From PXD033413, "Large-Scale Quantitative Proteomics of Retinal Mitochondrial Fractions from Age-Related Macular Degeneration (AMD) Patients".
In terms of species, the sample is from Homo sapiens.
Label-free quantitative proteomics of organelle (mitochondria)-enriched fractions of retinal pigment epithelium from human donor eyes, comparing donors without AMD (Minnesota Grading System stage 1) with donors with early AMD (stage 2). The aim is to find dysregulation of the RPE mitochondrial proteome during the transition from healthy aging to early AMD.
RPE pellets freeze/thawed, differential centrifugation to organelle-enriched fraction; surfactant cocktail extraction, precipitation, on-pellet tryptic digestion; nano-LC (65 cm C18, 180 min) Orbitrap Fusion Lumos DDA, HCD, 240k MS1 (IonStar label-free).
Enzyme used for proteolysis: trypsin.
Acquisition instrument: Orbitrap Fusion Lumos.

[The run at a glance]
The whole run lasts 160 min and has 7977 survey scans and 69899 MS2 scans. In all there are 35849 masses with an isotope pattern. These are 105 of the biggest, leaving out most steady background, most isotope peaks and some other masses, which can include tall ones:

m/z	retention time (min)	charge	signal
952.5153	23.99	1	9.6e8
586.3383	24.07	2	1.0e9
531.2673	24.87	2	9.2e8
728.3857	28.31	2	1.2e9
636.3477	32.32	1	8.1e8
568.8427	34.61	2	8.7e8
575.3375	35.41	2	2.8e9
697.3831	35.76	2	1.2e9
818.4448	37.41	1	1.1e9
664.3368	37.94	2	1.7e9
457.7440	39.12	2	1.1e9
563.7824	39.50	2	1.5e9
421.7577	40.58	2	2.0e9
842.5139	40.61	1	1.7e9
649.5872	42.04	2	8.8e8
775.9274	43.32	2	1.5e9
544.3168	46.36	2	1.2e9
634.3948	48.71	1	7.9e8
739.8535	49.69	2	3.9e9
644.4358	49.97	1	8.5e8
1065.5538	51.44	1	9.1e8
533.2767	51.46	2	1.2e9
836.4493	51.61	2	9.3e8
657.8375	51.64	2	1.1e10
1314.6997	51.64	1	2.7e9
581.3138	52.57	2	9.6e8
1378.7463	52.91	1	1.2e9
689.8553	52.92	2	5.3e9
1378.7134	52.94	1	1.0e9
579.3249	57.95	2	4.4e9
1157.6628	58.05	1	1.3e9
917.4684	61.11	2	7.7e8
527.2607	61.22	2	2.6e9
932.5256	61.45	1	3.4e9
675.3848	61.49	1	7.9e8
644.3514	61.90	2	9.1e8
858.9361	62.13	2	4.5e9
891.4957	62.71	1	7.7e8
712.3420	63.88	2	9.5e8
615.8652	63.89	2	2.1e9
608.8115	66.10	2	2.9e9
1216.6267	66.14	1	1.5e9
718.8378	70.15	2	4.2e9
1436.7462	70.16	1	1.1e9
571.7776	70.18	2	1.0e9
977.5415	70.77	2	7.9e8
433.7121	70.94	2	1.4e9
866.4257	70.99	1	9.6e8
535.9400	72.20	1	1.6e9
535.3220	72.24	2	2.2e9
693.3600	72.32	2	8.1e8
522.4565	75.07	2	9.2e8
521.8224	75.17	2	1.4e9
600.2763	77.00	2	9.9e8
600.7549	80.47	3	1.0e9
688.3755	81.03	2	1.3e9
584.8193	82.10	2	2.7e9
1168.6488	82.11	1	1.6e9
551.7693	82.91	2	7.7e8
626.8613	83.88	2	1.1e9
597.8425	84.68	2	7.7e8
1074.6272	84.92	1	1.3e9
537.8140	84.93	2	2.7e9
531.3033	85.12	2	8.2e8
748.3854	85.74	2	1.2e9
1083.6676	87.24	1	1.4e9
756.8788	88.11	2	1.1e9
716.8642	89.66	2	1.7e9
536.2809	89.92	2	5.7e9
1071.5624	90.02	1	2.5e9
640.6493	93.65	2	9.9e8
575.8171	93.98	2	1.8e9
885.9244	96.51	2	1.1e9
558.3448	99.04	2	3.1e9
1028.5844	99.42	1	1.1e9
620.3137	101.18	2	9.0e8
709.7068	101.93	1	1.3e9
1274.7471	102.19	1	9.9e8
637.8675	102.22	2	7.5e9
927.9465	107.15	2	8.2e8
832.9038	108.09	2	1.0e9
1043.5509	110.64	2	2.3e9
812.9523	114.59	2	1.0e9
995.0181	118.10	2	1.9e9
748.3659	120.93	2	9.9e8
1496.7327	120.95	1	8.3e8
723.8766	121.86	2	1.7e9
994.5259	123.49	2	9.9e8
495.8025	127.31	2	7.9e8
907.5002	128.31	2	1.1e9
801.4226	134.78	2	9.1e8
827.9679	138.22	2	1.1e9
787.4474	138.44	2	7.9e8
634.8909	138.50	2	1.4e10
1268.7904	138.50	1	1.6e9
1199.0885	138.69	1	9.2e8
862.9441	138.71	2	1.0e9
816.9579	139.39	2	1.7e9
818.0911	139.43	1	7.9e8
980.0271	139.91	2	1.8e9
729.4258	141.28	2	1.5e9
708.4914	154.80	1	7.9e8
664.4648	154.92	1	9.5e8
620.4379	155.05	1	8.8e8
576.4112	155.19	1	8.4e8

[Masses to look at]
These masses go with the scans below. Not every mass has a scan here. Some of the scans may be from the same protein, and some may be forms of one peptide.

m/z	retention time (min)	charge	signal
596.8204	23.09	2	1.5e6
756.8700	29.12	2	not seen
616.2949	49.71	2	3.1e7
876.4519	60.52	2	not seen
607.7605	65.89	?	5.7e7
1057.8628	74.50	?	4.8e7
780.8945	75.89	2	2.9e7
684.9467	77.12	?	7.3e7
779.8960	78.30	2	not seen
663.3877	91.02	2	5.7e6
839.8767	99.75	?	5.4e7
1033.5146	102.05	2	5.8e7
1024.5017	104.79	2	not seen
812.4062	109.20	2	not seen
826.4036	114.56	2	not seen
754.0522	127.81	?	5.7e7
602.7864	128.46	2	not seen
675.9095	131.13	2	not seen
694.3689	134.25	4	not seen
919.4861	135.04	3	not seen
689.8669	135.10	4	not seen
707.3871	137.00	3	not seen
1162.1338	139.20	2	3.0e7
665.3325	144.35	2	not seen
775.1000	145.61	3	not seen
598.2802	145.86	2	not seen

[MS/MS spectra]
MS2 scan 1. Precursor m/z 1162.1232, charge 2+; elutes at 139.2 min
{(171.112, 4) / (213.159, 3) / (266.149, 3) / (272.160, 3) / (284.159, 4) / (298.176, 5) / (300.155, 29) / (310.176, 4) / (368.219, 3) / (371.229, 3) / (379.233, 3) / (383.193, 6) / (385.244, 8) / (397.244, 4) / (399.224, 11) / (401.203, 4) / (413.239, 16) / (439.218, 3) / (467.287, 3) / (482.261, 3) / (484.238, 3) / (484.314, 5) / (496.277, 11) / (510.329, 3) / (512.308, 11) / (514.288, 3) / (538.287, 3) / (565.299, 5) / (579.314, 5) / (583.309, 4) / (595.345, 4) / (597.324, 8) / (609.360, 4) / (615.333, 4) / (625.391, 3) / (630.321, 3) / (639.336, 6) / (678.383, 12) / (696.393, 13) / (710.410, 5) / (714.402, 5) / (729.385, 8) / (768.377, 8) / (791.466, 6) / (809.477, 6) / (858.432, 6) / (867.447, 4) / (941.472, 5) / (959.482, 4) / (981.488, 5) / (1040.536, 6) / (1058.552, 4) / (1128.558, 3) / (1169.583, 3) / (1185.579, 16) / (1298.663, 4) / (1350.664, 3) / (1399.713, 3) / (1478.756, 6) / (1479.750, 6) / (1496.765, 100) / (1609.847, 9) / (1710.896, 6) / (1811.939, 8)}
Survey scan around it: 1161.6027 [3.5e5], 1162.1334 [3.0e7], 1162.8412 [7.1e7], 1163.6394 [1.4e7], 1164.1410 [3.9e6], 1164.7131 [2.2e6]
Ions assigned: y2 +YK at 310.176, y3 +E at 439.218, y4 +V at 538.287, y5 +T at 639.336, y6 +E at 768.377, y7 +V at 867.447, y8 +N at 981.488, y9 +F at 1128.558, y10 +G at 1185.579, y11 +I at 1298.663, y12 +T at 1399.713, y13 +P at 1496.765, y14 +I at 1609.847, y15 +T at 1710.896, y16 +T at 1811.939, b2 +LG at 171.112, b3 +E at 300.155, b4 +I at 413.239, b5 +V at 512.308, b7 +TT at 714.402, y13-H2O at 1478.756, b6-H2O at 595.345, b7-H2O at 696.393, b8-H2O at 809.477, a3 at 272.160, a4 at 385.244, a5 at 484.314, int. IV at 213.159, int. GEIV at 399.224, int. PTIGFN at 630.321, y13-H2O isotope at 1479.750
ID: LGEIVTTIPTIGFNVETVEYK - 99%

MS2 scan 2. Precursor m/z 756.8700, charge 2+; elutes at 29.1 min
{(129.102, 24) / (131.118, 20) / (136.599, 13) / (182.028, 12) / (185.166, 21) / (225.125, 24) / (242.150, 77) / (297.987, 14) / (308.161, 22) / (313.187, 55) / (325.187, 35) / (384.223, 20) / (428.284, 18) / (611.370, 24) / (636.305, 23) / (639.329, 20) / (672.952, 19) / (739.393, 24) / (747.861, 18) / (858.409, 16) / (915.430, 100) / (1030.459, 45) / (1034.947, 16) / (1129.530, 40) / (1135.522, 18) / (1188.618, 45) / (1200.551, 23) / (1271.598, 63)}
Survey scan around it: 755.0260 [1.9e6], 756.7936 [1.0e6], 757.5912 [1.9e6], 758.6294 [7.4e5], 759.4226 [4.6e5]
Ions assigned: y7 at 858.409, y8 +G at 915.430, y9 +D at 1030.459, y10 +V at 1129.530, y11 +A at 1200.551, y12 +A at 1271.598, y12^2+ at 636.305, b2 +LQ at 242.150, b3 +A at 313.187, b4 +A at 384.223, b2-NH3 at 225.125, precursor-H2O^2+ at 747.861
ID: LQAAVDGPMD(-h2o)KKEE - 25% or LQAAVDGPMDKKE(-h2o)E - 5% or LQAAVDGPMDKKEE(-h2o) - 5% or something else - 65%
Localization is not certain.

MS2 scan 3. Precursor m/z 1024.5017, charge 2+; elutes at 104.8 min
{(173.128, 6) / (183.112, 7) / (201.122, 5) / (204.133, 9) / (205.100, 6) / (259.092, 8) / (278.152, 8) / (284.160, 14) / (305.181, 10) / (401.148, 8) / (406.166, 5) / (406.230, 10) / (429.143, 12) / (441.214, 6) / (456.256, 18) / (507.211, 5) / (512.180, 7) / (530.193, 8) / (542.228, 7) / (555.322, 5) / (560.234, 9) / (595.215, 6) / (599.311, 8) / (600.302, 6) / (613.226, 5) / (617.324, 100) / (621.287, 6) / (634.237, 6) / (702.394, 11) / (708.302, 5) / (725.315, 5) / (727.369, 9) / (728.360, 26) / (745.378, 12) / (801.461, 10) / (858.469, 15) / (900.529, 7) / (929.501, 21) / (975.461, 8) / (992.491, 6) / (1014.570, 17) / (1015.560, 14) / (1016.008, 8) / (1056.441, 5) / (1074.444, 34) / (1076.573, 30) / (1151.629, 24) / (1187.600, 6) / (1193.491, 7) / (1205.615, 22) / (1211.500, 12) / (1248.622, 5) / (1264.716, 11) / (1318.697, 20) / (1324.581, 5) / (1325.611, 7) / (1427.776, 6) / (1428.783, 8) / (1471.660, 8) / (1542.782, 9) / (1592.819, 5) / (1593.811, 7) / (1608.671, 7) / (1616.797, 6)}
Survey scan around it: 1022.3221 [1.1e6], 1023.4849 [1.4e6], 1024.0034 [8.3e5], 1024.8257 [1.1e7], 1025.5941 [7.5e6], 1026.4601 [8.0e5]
Ions assigned: y2 +GK at 204.133, y3 +T at 305.181, y4 +T at 406.230, y6 +PN at 617.324, y7 +Q at 745.378, y8 +I at 858.469, y9 +A at 929.501, y10 +F at 1076.573, y11 +E at 1205.615, y12 +L at 1318.697, b2 +VT at 201.122, y6-H2O at 599.311, y6-NH3 at 600.302, y7-H2O at 727.369, y7-NH3 at 728.360, y9-H2O^2+ at 456.256, y11-H2O at 1187.600, b2-H2O at 183.112, b3-H2O at 284.160, a2 at 173.128, int. TMD(-h2o)A at 401.148, int. MD(-h2o)AE at 429.143
ID: VTTMD(-h2o)AELEFAIQPNTTGK - 60% or VTT(-h2o)MDAELEFAIQPNTTGK - 15% or VTTMDAE(-h2o)LEFAIQPNTTGK - 10% or something else - 15%
Localization is not certain.

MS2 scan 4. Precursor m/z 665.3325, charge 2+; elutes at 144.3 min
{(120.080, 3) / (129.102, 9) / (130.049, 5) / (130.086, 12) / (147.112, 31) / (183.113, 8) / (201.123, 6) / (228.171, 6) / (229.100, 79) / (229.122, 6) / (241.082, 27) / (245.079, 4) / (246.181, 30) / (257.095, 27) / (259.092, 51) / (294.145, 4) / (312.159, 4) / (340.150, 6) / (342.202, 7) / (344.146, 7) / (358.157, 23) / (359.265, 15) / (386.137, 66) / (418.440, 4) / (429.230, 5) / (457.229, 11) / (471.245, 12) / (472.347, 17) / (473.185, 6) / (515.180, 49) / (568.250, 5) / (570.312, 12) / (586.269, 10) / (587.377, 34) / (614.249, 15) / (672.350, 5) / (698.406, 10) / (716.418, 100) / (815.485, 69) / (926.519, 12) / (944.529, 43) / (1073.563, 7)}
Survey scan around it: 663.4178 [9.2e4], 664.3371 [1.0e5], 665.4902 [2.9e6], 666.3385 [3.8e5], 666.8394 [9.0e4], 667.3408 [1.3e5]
Ions assigned: y1 +K at 147.112, y2 +V at 246.181, y3 +I at 359.265, y4 +L at 472.347, y5 +D at 587.377, y6 +E at 716.418, y7 +V at 815.485, y8 +E at 944.529, y9 +E at 1073.563, b2 +C(pyrocam)L at 257.095, b3 +E at 386.137, b4 +E at 515.180, b5 +V at 614.249, y1-H2O at 129.102, y1-NH3 at 130.086, y2-H2O at 228.171, y6-H2O at 698.406, y8-H2O at 926.519, a2 at 229.100, int. EE-H2O at 241.082, int. ED at 245.079, int. EE at 259.092, int. DLI at 342.202, int. VED at 344.146, int. VEDL at 457.229, int. LEEV at 471.245, int. EVED at 473.185
ID: C(pyrocam)LEEVEDLIVK - 75% or something else - 25%

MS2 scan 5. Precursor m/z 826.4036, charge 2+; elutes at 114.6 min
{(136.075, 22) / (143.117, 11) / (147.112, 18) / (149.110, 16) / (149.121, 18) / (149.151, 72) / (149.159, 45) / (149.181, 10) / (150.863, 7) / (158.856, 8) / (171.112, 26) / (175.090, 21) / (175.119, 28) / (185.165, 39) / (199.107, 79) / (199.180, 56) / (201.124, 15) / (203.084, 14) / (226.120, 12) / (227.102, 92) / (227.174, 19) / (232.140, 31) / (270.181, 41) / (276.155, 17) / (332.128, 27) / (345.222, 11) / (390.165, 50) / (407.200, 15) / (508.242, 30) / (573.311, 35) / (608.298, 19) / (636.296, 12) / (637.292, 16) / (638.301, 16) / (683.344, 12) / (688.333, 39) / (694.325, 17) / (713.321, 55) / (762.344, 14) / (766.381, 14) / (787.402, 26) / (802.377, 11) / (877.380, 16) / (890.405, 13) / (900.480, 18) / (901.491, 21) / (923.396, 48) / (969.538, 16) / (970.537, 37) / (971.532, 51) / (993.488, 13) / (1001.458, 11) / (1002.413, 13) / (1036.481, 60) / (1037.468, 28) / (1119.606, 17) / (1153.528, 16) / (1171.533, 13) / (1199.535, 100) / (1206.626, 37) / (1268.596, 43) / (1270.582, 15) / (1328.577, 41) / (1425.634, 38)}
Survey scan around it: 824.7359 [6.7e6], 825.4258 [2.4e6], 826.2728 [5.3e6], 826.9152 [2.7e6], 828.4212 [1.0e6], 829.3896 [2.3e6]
Ions assigned: y1 +K at 147.112, y2 +E at 276.155, y3 +M at 407.200, y4 +T at 508.242, y5 +W at 694.325, y7 +S(fo)N at 923.396, y8 +L at 1036.481, y9 +Y at 1199.535, y10 +E at 1328.577, y11 +P at 1425.634, y11^2+ at 713.321, b2 +IL at 227.174, y3-NH3 at 390.165, a2 at 199.180, imm(Y) at 136.075
ID: ILPEYLS(fo)NWTMEK - 90%

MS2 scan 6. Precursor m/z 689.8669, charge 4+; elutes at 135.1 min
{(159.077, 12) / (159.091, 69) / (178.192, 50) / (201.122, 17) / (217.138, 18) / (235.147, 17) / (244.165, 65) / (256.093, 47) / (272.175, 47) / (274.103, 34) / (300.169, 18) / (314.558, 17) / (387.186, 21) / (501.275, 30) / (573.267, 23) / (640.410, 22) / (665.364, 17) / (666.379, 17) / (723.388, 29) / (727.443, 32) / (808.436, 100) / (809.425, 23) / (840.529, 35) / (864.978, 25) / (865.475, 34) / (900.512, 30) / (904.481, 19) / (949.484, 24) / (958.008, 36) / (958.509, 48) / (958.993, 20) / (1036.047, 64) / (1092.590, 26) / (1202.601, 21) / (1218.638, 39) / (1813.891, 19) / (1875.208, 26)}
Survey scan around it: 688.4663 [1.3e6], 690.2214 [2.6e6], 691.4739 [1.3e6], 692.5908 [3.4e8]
Ions assigned: y2 +PK at 244.165, y10 at 1218.638, y12^2+ +NI at 723.388, y14^2+ +GL at 808.436, y15^2+ +L at 864.978, y16^2+ +A at 900.512, y17^2+ +D at 958.008, y19^2+ +GV at 1036.047, y20^2+ +L at 1092.590, b2 +GT at 159.077, b3 +D at 274.103, b4 +L at 387.186, b5 +W at 573.267, y6-NH3 at 666.379, y17-NH3^2+ at 949.484, b3-H2O at 256.093, b17-NH3 at 1813.891, int. LW-CO at 272.175, int. LW at 300.169, imm(W) at 159.091, y15^2+ isotope at 865.475, y17^2+ isotope at 958.509
ID: GTDLWLGVDALGLNIYEKDD(-h2o)KLTPK - 35% or GTDLWLGVDALGLNIYEKD(-h2o)DKLTPK - 30% or GTDLWLGVDALGLNIYEKDDKLT(-h2o)PK - 15% or GTDLWLGVDALGLNIYE(-h2o)KDDKLTPK - 5%
Localization is not certain.

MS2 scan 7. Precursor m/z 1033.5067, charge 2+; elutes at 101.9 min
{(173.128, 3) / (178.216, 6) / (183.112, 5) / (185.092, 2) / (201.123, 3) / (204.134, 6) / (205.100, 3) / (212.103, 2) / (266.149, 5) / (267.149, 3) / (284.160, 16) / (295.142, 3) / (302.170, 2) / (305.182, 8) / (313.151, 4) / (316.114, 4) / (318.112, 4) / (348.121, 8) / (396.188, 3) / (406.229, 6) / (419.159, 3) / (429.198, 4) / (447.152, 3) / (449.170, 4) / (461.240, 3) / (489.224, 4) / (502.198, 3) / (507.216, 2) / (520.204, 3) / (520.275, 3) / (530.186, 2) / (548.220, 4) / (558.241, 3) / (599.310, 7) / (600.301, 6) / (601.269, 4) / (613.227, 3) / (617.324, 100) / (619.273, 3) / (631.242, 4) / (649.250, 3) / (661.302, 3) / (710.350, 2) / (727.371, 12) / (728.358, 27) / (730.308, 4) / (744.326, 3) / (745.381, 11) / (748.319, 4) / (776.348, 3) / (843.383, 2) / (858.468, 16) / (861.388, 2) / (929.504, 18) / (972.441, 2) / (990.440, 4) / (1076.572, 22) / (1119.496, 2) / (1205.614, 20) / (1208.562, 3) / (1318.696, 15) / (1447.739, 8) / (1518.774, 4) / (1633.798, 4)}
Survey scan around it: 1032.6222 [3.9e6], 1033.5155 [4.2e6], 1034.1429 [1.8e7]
Ions assigned: y2 +GK at 204.134, y3 +T at 305.182, y4 +T at 406.229, y5 +N at 520.275, y6 +P at 617.324, y7 +Q at 745.381, y8 +I at 858.468, y9 +A at 929.504, y10 +F at 1076.572, y11 +E at 1205.614, y12 +L at 1318.696, y13 +E at 1447.739, y14 +A at 1518.774, y15 +D at 1633.798, b2 +VT at 201.123, b3 +T at 302.170, b6 +MDA at 619.273, b7 +E at 748.319, b9 +LE at 990.440, y6-H2O at 599.310, y6-NH3 at 600.301, y7-H2O at 727.371, y7-NH3 at 728.358, b2-H2O at 183.112, b3-H2O at 284.160, b6-H2O at 601.269, b7-H2O at 730.308, b8-H2O at 843.383, b9-H2O at 972.441, b10-H2O at 1119.496, a2 at 173.128, int. PN at 212.103, int. PNT-H2O at 295.142, int. PNT at 313.151, int. DAE at 316.114, int. MDA at 318.112, int. TMD at 348.121, int. TMDA at 419.159, int. DAEL at 429.198, int. MDAE at 447.152, int. TTMD at 449.170, int. LEFA at 461.240
ID: VTTMDAELEFAIQPNTTGK - 99%

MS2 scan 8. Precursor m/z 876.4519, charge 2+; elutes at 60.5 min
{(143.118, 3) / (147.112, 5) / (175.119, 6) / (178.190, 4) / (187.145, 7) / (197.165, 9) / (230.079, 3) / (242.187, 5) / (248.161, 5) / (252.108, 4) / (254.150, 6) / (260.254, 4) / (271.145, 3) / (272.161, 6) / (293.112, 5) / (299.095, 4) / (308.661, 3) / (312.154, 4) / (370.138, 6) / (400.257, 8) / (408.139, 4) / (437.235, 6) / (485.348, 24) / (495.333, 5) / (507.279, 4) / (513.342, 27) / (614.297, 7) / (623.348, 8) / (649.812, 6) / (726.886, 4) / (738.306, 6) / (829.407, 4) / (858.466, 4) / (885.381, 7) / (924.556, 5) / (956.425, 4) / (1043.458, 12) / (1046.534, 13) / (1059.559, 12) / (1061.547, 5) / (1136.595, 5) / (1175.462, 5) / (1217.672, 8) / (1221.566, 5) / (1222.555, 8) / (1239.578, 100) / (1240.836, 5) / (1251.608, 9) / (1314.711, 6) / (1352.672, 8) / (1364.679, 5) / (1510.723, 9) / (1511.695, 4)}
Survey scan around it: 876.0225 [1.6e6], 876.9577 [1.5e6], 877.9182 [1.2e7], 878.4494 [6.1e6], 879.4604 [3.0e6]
Ions assigned: y1 +K at 147.112, y2 +T at 248.161, y6 at 738.306, y7 +F at 885.381, y8 +A at 956.425, y9 +S at 1043.458, y11 +PV at 1239.578, y12 +I at 1352.672, y14 +SA at 1510.723, b2 +KL at 242.187, b4 +SA at 400.257, b5 +I at 513.342, y11-H2O at 1221.566, y11-NH3 at 1222.555, b5-H2O at 495.333, a5 at 485.348, int. LSA-H2O at 254.150, int. LSA at 272.161
ID: KLSAIPVSAFC(cam)NSETK - 99%

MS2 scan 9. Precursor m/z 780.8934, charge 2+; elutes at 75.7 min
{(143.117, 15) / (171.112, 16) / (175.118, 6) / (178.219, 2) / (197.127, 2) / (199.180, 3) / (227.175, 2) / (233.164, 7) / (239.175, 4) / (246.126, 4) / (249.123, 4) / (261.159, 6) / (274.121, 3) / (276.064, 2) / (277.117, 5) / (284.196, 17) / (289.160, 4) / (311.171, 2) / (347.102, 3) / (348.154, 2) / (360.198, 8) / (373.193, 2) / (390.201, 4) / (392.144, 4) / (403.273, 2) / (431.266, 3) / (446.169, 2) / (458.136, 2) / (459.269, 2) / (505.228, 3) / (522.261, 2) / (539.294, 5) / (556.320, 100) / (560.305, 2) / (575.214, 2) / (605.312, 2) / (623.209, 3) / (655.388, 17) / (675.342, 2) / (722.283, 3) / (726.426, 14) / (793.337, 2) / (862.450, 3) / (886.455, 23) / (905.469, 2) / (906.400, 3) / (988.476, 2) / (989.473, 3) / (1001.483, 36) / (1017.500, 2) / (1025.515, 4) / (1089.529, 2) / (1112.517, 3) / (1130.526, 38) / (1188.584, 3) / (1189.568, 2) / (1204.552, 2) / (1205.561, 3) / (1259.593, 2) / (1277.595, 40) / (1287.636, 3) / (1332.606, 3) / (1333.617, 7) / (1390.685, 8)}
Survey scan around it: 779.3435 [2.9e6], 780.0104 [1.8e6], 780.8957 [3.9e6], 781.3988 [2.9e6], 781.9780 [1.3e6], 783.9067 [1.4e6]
Ions assigned: y1 +R at 175.118, y2 +N at 289.160, y3 +A at 360.198, y4 +V at 459.269, y5 +P at 556.320, y6 +V at 655.388, y7 +A at 726.426, y8 +C(cam) at 886.455, y9 +D at 1001.483, y10 +E at 1130.526, y11 +F at 1277.595, y12 +I at 1390.685, b2 +AV at 171.112, b3 +I at 284.196, b4 +F at 431.266, b5 +E at 560.305, b6 +D at 675.342, b8 +C(cam)A at 906.400, y5-NH3 at 539.294, y10-H2O at 1112.517, y11-H2O at 1259.593, a2 at 143.117, a4 at 403.273, int. VP at 197.127, int. IF-CO at 233.164, int. FE-CO at 249.123, int. IF at 261.159, int. DC(cam) at 276.064, int. FE at 277.117, int. DC(cam)A at 347.102, int. IFE at 390.201, int. FED at 392.144, int. DC(cam)AV at 446.169, int. IFED at 505.228
ID: AVIFEDC(cam)AVPVANR - 99%

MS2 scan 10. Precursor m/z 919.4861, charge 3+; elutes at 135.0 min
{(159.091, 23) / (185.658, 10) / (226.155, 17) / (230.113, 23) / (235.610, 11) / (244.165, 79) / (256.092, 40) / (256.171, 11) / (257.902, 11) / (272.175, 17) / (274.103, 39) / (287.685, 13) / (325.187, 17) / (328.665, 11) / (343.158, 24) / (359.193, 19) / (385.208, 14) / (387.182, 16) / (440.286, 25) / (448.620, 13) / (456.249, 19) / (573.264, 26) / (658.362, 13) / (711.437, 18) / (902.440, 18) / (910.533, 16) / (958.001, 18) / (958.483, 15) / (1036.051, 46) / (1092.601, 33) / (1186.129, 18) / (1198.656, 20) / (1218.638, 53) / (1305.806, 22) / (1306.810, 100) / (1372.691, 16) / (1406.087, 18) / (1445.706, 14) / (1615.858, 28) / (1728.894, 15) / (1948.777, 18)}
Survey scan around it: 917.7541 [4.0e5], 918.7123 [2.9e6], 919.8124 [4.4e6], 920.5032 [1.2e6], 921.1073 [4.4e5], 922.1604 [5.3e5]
Ions assigned: y2 +PK at 244.165, y4 +LT(-h2o) at 440.286, y10 at 1218.638, y14 at 1615.858, y17^2+ +DAL at 958.001, y19^2+ +GV at 1036.051, y20^2+ +L at 1092.601, b3 +GTD at 274.103, b4 +L at 387.182, b5 +W at 573.264, y2-H2O at 226.155, b3-H2O at 256.092, a4 at 359.193, int. GVDA at 343.158, int. LGVD at 385.208, imm(W) at 159.091
ID: GTDLWLGVDALGLNIYEKDDKLT(-h2o)PK - 25% or GTDLWLGVDALGLNIYEKD(-h2o)DKLTPK - 5% or GTDLWLGVDALGLNIYEKDD(-h2o)KLTPK - 5% or something else - 65%
Localization is not certain.

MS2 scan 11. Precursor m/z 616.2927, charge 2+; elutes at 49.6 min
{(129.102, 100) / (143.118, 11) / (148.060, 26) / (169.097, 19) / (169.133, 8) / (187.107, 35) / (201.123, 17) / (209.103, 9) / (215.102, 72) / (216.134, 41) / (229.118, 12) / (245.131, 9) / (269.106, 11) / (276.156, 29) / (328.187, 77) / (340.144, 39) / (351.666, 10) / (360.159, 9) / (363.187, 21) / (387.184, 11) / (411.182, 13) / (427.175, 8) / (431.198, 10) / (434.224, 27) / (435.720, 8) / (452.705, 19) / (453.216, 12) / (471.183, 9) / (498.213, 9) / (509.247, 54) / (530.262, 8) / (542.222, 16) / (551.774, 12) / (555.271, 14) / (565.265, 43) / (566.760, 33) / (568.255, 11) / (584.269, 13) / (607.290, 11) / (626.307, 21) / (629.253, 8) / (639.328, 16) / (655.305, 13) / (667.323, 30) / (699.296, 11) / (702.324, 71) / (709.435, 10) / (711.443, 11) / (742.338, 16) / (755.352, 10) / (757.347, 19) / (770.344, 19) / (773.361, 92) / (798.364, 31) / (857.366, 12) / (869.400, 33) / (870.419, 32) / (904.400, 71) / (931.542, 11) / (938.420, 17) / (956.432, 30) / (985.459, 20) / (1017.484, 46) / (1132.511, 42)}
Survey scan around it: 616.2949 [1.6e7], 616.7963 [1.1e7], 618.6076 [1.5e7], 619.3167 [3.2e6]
Ions assigned: y1 +E at 148.060, y2 +K at 276.156, y3 +S at 363.187, y4 +A at 434.224, y5 +M at 565.265, y6 +H at 702.324, y6^2+ at 351.666, y7 +A at 773.361, y7^2+ at 387.184, y8 +M at 904.400, y8^2+ at 452.705, y9 +L at 1017.484, y9^2+ at 509.247, y10 +D at 1132.511, y10^2+ at 566.760, b2 +VD at 215.102, b3 +L at 328.187, b5 +MA at 530.262, b6 +H at 667.323, b7 +M at 798.364, b8 +A at 869.400, b9 +S at 956.432, y7-H2O at 755.352, b9-H2O at 938.420, a2 at 187.107, a6 at 639.328, precursor-H2O^2+ at 607.290, int. DL-CO at 201.123, int. AH at 209.103, int. SK at 216.134, int. DL at 229.118, int. LM at 245.131, int. HM at 269.106, int. MAH at 340.144, int. DLM at 360.159, int. AHMA at 411.182, int. HMAS at 427.175, int. DLMA at 431.198, int. MAHM at 471.183
ID: VDLMAHMASKE - 99%

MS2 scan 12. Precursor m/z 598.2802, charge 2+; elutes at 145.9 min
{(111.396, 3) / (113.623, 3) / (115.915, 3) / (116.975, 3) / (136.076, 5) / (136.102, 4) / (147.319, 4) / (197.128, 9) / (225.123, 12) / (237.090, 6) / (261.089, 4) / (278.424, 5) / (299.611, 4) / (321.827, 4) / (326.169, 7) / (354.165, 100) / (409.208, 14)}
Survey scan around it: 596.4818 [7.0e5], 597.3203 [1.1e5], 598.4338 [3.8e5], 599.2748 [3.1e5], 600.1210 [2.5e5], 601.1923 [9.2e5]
Ions assigned: y2 +SM at 237.090, b2 +(pyro)-QI at 225.123, b3 +E at 354.165, a2 at 197.128, a3 at 326.169, imm(Y) at 136.076
ID: (pyro)-QIEELYSISM - 90%

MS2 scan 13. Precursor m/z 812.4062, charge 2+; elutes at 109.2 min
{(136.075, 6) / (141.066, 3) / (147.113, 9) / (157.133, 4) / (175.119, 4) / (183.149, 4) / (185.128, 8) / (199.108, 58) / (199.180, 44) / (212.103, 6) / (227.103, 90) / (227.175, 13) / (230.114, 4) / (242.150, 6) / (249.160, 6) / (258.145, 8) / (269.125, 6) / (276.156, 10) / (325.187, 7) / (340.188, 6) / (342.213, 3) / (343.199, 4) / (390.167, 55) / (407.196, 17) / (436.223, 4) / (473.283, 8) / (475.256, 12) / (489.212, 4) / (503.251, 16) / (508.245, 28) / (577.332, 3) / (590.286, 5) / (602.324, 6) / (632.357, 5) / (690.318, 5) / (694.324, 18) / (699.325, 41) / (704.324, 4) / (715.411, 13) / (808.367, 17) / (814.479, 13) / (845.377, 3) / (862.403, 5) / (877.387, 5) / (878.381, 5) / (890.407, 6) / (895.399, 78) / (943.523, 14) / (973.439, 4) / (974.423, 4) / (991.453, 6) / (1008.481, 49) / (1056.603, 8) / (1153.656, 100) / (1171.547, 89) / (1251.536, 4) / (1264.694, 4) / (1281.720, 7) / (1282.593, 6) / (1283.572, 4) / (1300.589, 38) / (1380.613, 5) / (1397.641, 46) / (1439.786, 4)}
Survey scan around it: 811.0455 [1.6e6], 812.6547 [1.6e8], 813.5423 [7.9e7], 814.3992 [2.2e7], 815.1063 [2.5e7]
Against scan 5, this peptide measures about 27.99 Da lighter. Shared peaks include scan 5's b2, y1, y2, y3, y4 and y5. Moved by the same mass: that scan's y7 to 895.399, y8 to 1008.481, y9 to 1171.547, y10 to 1300.589, y11 to 1397.641.
Ions assigned: y1 +K at 147.113, y2 +E at 276.156, y3 +M at 407.196, y4 +T at 508.245, y5 +W at 694.324, y6 +N at 808.367, y7 +S at 895.399, y8 +L at 1008.481, y9 +Y at 1171.547, y10 +E at 1300.589, y11 +P at 1397.641, y11^2+ at 699.325, b2 +IL at 227.175, y2-H2O at 258.145, y3-NH3 at 390.167, y7-H2O at 877.387, y7-NH3 at 878.381, y8-NH3 at 991.453, y10-NH3 at 1283.572, y11-NH3 at 1380.613, y11-H2O^2+ at 690.318, a2 at 199.180, int. PE-CO at 199.108, int. PE at 227.103, int. LPE at 340.188, int. SNWT at 489.212, int. LPEY at 503.251, int. PEYLS at 590.286, int. PEYLSN at 704.324, imm(Y) at 136.075
ID: ILPEYLSNWTMEK - 99%

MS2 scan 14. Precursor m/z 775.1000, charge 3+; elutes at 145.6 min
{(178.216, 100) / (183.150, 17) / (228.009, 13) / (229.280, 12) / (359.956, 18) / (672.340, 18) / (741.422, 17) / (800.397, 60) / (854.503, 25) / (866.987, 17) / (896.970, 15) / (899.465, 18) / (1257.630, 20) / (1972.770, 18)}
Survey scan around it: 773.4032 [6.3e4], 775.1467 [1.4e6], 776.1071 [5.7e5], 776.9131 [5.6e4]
Ions assigned: y6 at 672.340, y8 +GA at 800.397, y9 +V at 899.465, b7 at 741.422, b8 +L at 854.503
ID: IDNSVLVLIVGLSTVGAGAYAYK - 90%

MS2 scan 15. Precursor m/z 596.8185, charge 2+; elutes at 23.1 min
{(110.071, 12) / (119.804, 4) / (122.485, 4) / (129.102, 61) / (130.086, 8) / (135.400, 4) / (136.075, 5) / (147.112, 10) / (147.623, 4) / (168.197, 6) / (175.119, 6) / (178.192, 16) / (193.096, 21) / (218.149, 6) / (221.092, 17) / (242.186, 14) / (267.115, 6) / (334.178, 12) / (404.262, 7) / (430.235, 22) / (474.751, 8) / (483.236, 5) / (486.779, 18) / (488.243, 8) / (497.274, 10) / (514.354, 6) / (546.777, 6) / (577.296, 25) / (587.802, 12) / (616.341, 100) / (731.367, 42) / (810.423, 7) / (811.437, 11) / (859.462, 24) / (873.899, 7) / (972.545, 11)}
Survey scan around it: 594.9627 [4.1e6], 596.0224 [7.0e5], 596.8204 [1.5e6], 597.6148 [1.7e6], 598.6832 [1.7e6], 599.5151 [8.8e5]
Ions assigned: y1 +K at 147.112, y3 +RT at 404.262, y5 +PD at 616.341, y6 +D at 731.367, y7 +K at 859.462, y7^2+ at 430.235, y8 +L at 972.545, y8^2+ at 486.779, b2 +GY at 221.092, b3 +L at 334.178, b5 +KD at 577.296, y1-H2O at 129.102, y1-NH3 at 130.086, a2 at 193.096, int. LK at 242.186, imm(Y) at 136.075
ID: GYLKDPDRTK - 99%

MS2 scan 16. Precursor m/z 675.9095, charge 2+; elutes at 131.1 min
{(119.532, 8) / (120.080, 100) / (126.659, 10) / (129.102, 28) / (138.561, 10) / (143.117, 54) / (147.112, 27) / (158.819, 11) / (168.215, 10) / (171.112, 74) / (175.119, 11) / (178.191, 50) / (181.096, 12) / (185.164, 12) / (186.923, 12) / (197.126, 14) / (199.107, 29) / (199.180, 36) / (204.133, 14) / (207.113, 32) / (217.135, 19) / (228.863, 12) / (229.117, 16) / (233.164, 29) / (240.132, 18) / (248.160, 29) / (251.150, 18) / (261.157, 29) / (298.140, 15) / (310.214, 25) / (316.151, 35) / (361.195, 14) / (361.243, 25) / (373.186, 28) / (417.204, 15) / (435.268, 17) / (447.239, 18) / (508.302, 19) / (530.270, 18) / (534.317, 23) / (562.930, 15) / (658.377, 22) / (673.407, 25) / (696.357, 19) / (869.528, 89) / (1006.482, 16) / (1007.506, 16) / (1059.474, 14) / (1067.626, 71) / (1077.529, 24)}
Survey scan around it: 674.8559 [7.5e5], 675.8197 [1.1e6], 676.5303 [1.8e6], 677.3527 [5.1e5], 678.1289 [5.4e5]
Ions assigned: y1 +K at 147.112, y2 +N at 261.157, y3 +W at 447.239, y5 +LI at 673.407, y7 +PV at 869.528, y7^2+ at 435.268, y9 +PT at 1067.626, y9^2+ at 534.317, b2 +IG at 171.112, y1-H2O at 129.102, a2 at 143.117, int. PVL at 310.214
ID: IGIPTPVLIWNK - 99%

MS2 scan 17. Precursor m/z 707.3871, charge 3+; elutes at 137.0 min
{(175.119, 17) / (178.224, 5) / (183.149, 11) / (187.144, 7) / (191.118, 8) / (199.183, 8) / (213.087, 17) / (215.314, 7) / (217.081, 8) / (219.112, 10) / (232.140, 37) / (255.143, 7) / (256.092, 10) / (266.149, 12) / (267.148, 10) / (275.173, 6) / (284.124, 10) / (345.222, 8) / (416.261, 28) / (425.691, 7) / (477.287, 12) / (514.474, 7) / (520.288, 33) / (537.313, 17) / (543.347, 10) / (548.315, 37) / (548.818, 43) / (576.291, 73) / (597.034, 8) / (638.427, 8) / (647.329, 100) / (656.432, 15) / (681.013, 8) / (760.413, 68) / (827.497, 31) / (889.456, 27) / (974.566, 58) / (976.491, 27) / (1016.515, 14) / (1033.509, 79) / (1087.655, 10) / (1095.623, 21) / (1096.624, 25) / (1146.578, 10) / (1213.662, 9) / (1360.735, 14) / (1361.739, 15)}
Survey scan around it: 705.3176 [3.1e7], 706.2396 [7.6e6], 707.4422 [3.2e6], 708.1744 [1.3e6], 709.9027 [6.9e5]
Ions assigned: y1 +R at 175.119, y2 +G at 232.140, y3 +L at 345.222, y4 +A at 416.261, y5 +C(cam) at 576.291, y6 +A at 647.329, y7 +L at 760.413, y8 +E at 889.456, y9 +S at 976.491, y10 +G at 1033.509, b5 at 543.347, b6 +I at 656.432, b9 +GGG at 827.497, b10 +F at 974.566, b11 +L at 1087.655, b14 +GSE at 1360.735, b6-H2O at 638.427, int. SE at 217.081, b14 isotope at 1361.739
ID: KSITIIGGGFLGSELAC(cam)ALGR - 99%

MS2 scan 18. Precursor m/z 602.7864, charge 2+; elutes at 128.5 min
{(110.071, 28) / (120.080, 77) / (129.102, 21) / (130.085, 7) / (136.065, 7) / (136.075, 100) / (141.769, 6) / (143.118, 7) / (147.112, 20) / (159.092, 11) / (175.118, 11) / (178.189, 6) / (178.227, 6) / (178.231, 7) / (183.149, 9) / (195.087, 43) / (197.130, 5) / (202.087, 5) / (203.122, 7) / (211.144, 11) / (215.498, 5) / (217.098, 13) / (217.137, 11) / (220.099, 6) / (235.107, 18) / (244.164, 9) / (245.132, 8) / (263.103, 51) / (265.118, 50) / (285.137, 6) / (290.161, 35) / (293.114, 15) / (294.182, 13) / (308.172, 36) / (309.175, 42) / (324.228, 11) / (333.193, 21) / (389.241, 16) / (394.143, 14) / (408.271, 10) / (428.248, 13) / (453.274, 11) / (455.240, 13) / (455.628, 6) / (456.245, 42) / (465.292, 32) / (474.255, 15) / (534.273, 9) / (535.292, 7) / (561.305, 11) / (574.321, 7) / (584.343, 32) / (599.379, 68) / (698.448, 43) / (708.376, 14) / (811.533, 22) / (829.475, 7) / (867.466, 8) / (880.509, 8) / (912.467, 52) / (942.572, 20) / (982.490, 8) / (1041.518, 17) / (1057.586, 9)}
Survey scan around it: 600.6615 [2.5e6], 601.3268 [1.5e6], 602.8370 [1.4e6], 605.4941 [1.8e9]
Ions assigned: nothing assigned
ID: unidentified

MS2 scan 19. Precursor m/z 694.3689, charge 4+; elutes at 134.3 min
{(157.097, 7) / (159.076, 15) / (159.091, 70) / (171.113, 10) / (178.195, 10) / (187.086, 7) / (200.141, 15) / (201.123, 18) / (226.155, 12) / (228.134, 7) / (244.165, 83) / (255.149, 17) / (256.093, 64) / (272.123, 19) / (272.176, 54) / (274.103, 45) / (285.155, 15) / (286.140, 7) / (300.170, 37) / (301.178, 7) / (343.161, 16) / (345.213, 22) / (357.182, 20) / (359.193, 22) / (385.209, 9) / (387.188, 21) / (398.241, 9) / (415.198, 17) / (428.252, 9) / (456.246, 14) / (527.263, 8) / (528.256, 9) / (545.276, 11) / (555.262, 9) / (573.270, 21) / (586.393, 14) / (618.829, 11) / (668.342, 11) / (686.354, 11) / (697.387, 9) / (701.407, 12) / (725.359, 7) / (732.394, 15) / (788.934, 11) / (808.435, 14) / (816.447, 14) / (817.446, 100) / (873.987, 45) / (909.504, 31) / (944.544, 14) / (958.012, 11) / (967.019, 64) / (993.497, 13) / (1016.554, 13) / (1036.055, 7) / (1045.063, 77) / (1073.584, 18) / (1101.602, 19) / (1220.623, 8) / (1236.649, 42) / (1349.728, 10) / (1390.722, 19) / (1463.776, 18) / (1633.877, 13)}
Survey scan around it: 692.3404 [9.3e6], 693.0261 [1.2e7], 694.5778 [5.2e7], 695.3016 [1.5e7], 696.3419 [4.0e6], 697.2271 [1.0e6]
Ions assigned: y2 +PK at 244.165, y3 +T at 345.213, y5 +KL at 586.393, y7 +DD at 816.447, y8 +K at 944.544, y9 +E at 1073.584, y10 +Y at 1236.649, y10^2+ at 618.829, y11 +I at 1349.728, y12 +N at 1463.776, y12^2+ at 732.394, y13^2+ +L at 788.934, y14 +G at 1633.877, y14^2+ at 817.446, y15^2+ +L at 873.987, y16^2+ +A at 909.504, y17^2+ +D at 967.019, y18^2+ +V at 1016.554, y19^2+ +G at 1045.063, y20^2+ +L at 1101.602, b2 +GT at 159.076, b3 +D at 274.103, b4 +L at 387.188, b5 +W at 573.270, b6 +L at 686.354, y2-H2O at 226.155, y14-H2O^2+ at 808.435, y17-H2O^2+ at 958.012, y19-H2O^2+ at 1036.055, b3-H2O at 256.093, b5-H2O at 555.262, b6-H2O at 668.342, b7-H2O at 725.359, a4 at 359.193, a5 at 545.276, int. GV at 157.097, int. LG at 171.113, int. LN-CO at 200.141, int. LN at 228.134, int. GVD at 272.123, int. LW-CO at 272.176, int. GLN at 285.155, int. VDA at 286.140, int. LW at 300.170, int. GVDA at 343.161, int. LGVD at 385.209, int. LGLN at 398.241, int. DLW at 415.198, imm(W) at 159.091
ID: GTDLWLGVDALGLNIYEKDDKLTPK - 99%

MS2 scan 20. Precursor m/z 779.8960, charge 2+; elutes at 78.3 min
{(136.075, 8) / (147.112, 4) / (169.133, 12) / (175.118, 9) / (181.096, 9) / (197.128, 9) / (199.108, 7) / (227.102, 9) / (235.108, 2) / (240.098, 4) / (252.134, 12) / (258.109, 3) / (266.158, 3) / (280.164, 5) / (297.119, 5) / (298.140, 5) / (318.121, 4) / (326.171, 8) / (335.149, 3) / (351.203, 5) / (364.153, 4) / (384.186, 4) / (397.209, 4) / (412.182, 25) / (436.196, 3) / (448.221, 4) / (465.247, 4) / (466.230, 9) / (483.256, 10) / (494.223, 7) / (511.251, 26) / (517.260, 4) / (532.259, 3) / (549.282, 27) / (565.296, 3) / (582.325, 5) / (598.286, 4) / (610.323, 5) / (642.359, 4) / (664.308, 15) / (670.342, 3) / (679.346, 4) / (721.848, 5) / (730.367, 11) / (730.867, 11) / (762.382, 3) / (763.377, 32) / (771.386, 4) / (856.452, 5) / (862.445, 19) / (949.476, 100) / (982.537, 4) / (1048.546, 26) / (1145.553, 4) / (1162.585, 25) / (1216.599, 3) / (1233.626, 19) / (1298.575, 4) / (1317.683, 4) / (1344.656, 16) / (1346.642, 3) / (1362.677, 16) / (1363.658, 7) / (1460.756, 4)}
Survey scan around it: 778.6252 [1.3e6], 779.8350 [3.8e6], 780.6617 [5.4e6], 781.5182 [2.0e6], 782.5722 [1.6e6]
Ions assigned: y1 +R at 175.118, y2 +C(cam) at 335.149, y3 +T at 436.196, y4 +L at 549.282, y5 +D at 664.308, y6 +V at 763.377, y7 +V at 862.445, y8 +S at 949.476, y9 +V at 1048.546, y10 +N at 1162.585, y11 +A at 1233.626, y12 +T(fo) at 1362.677, y13^2+ +P at 730.367, b2 +VP at 197.128, b3 +T(fo) at 326.171, b4 +A at 397.209, b5 +N at 511.251, b6 +V at 610.323, y2-NH3 at 318.121, y4-NH3 at 532.259, y10-NH3 at 1145.553, y11-NH3 at 1216.599, y12-H2O at 1344.656, y13-NH3^2+ at 721.848, b5-NH3 at 494.223, b7-H2O at 679.346, a2 at 169.133, a5 at 483.256, a6 at 582.325, precursor-NH3^2+ at 771.386, int. PT(fo)-CO at 199.108, int. PT(fo) at 227.102, int. PT(fo)A at 298.140, int. PT(fo)AN at 412.182, int. PT(fo)ANVS at 598.286, y13^2+ isotope at 730.867
ID: VPT(fo)ANVSVVDLTC(cam)R - 90%

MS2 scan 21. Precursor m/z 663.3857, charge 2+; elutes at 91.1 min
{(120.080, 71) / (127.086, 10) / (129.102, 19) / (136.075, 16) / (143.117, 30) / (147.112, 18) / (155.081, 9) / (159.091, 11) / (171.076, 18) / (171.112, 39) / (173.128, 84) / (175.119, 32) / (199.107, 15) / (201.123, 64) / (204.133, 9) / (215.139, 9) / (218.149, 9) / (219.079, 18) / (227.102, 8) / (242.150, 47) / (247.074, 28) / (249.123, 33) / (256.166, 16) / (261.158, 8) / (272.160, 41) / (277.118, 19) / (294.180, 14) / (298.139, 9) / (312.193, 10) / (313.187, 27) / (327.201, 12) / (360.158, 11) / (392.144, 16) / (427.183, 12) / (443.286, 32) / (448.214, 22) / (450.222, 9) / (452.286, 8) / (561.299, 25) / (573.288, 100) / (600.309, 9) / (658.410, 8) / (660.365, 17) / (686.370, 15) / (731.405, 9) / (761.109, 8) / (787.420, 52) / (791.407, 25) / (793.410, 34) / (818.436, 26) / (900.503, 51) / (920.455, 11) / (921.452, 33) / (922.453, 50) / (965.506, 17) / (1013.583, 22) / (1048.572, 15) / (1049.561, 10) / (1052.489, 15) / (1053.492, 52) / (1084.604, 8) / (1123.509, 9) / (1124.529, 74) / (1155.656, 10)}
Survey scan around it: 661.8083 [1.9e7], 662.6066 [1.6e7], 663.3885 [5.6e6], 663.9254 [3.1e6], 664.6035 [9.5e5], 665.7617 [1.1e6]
Ions assigned: y1 +K at 147.112, y5 at 573.288, y6 +I at 686.370, y7 +T at 787.420, y8 +L at 900.503, y9 +L at 1013.583, y11 +AA at 1155.656, b2 +AV at 171.112, b3 +A at 242.150, b4 +A at 313.187, y1-H2O at 129.102, a2 at 143.117, int. AAL at 256.166, int. TIP-H2O at 294.180, int. PEA at 298.139, int. TIP at 312.193, int. PEAE at 427.183
ID: AVAALLTIPEAEK - 98%

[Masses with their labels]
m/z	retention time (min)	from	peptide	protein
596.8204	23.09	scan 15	GYLKDPDRTK	ACSL6
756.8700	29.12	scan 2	LQAAVDGPMD(-h2o)KKEE (only a guess)	BCAP31, if the peptide is right
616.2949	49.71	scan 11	VDLMAHMASKE	GAPDH
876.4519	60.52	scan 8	KLSAIPVSAFC(cam)NSETK	KYAT3
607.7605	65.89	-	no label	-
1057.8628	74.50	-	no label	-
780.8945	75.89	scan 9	AVIFEDC(cam)AVPVANR	ACAD8
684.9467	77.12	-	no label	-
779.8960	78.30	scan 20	VPT(fo)ANVSVVDLTC(cam)R	GAPDH
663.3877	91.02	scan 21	AVAALLTIPEAEK	CAND1
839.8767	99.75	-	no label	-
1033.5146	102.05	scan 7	VTTMDAELEFAIQPNTTGK	EZR (or a close relative)
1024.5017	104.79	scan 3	VTTMD(-h2o)AELEFAIQPNTTGK (site uncertain)	EZR (or a close relative)
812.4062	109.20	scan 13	ILPEYLSNWTMEK	AIFM1
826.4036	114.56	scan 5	ILPEYLS(fo)NWTMEK	AIFM1
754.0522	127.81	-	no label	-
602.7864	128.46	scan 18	no label	-
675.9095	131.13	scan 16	IGIPTPVLIWNK	IGFBP7
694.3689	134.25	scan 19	GTDLWLGVDALGLNIYEKDDKLTPK	EZR
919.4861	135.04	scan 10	GTDLWLGVDALGLNIYEKDDKLT(-h2o)PK (only a guess)	EZR, if the peptide is right
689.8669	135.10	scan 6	GTDLWLGVDALGLNIYEKDD(-h2o)KLTPK (site uncertain)	EZR
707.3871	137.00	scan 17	KSITIIGGGFLGSELAC(cam)ALGR	AIFM1
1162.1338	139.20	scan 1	LGEIVTTIPTIGFNVETVEYK	ARF1 (or a close relative)
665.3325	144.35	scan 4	C(pyrocam)LEEVEDLIVK (uncertain)	ABAT, if the peptide is right
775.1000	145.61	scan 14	IDNSVLVLIVGLSTVGAGAYAYK	AIFM1
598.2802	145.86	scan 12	(pyro)-QIEELYSISM	ACSL6

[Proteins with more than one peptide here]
- Scans 3, 6, 7 and 19: 2 peptides of Ezrin (EZR, P15311). These scans cover residues 9-27 and 213-237 of its 586 residues. 1 of the peptides could also come from a close relative. Scan 10 may belong here too.
- Scans 5, 13, 14 and 17: 3 peptides of Apoptosis-inducing factor 1, mitochondrial (AIFM1, O95831). These scans cover residues 64-86, 301-321 and 343-355 of its 613 residues.
- Scans 11 and 20: 2 peptides of Glyceraldehyde-3-phosphate dehydrogenase (GAPDH, P04406). These scans cover residues 235-248 and 325-335 of its 335 residues.
- Scans 12 and 15: 2 peptides of Long-chain-fatty-acid--CoA ligase 6 (ACSL6, Q9UKU0). These scans cover residues 518-527 and 688-697 of its 697 residues.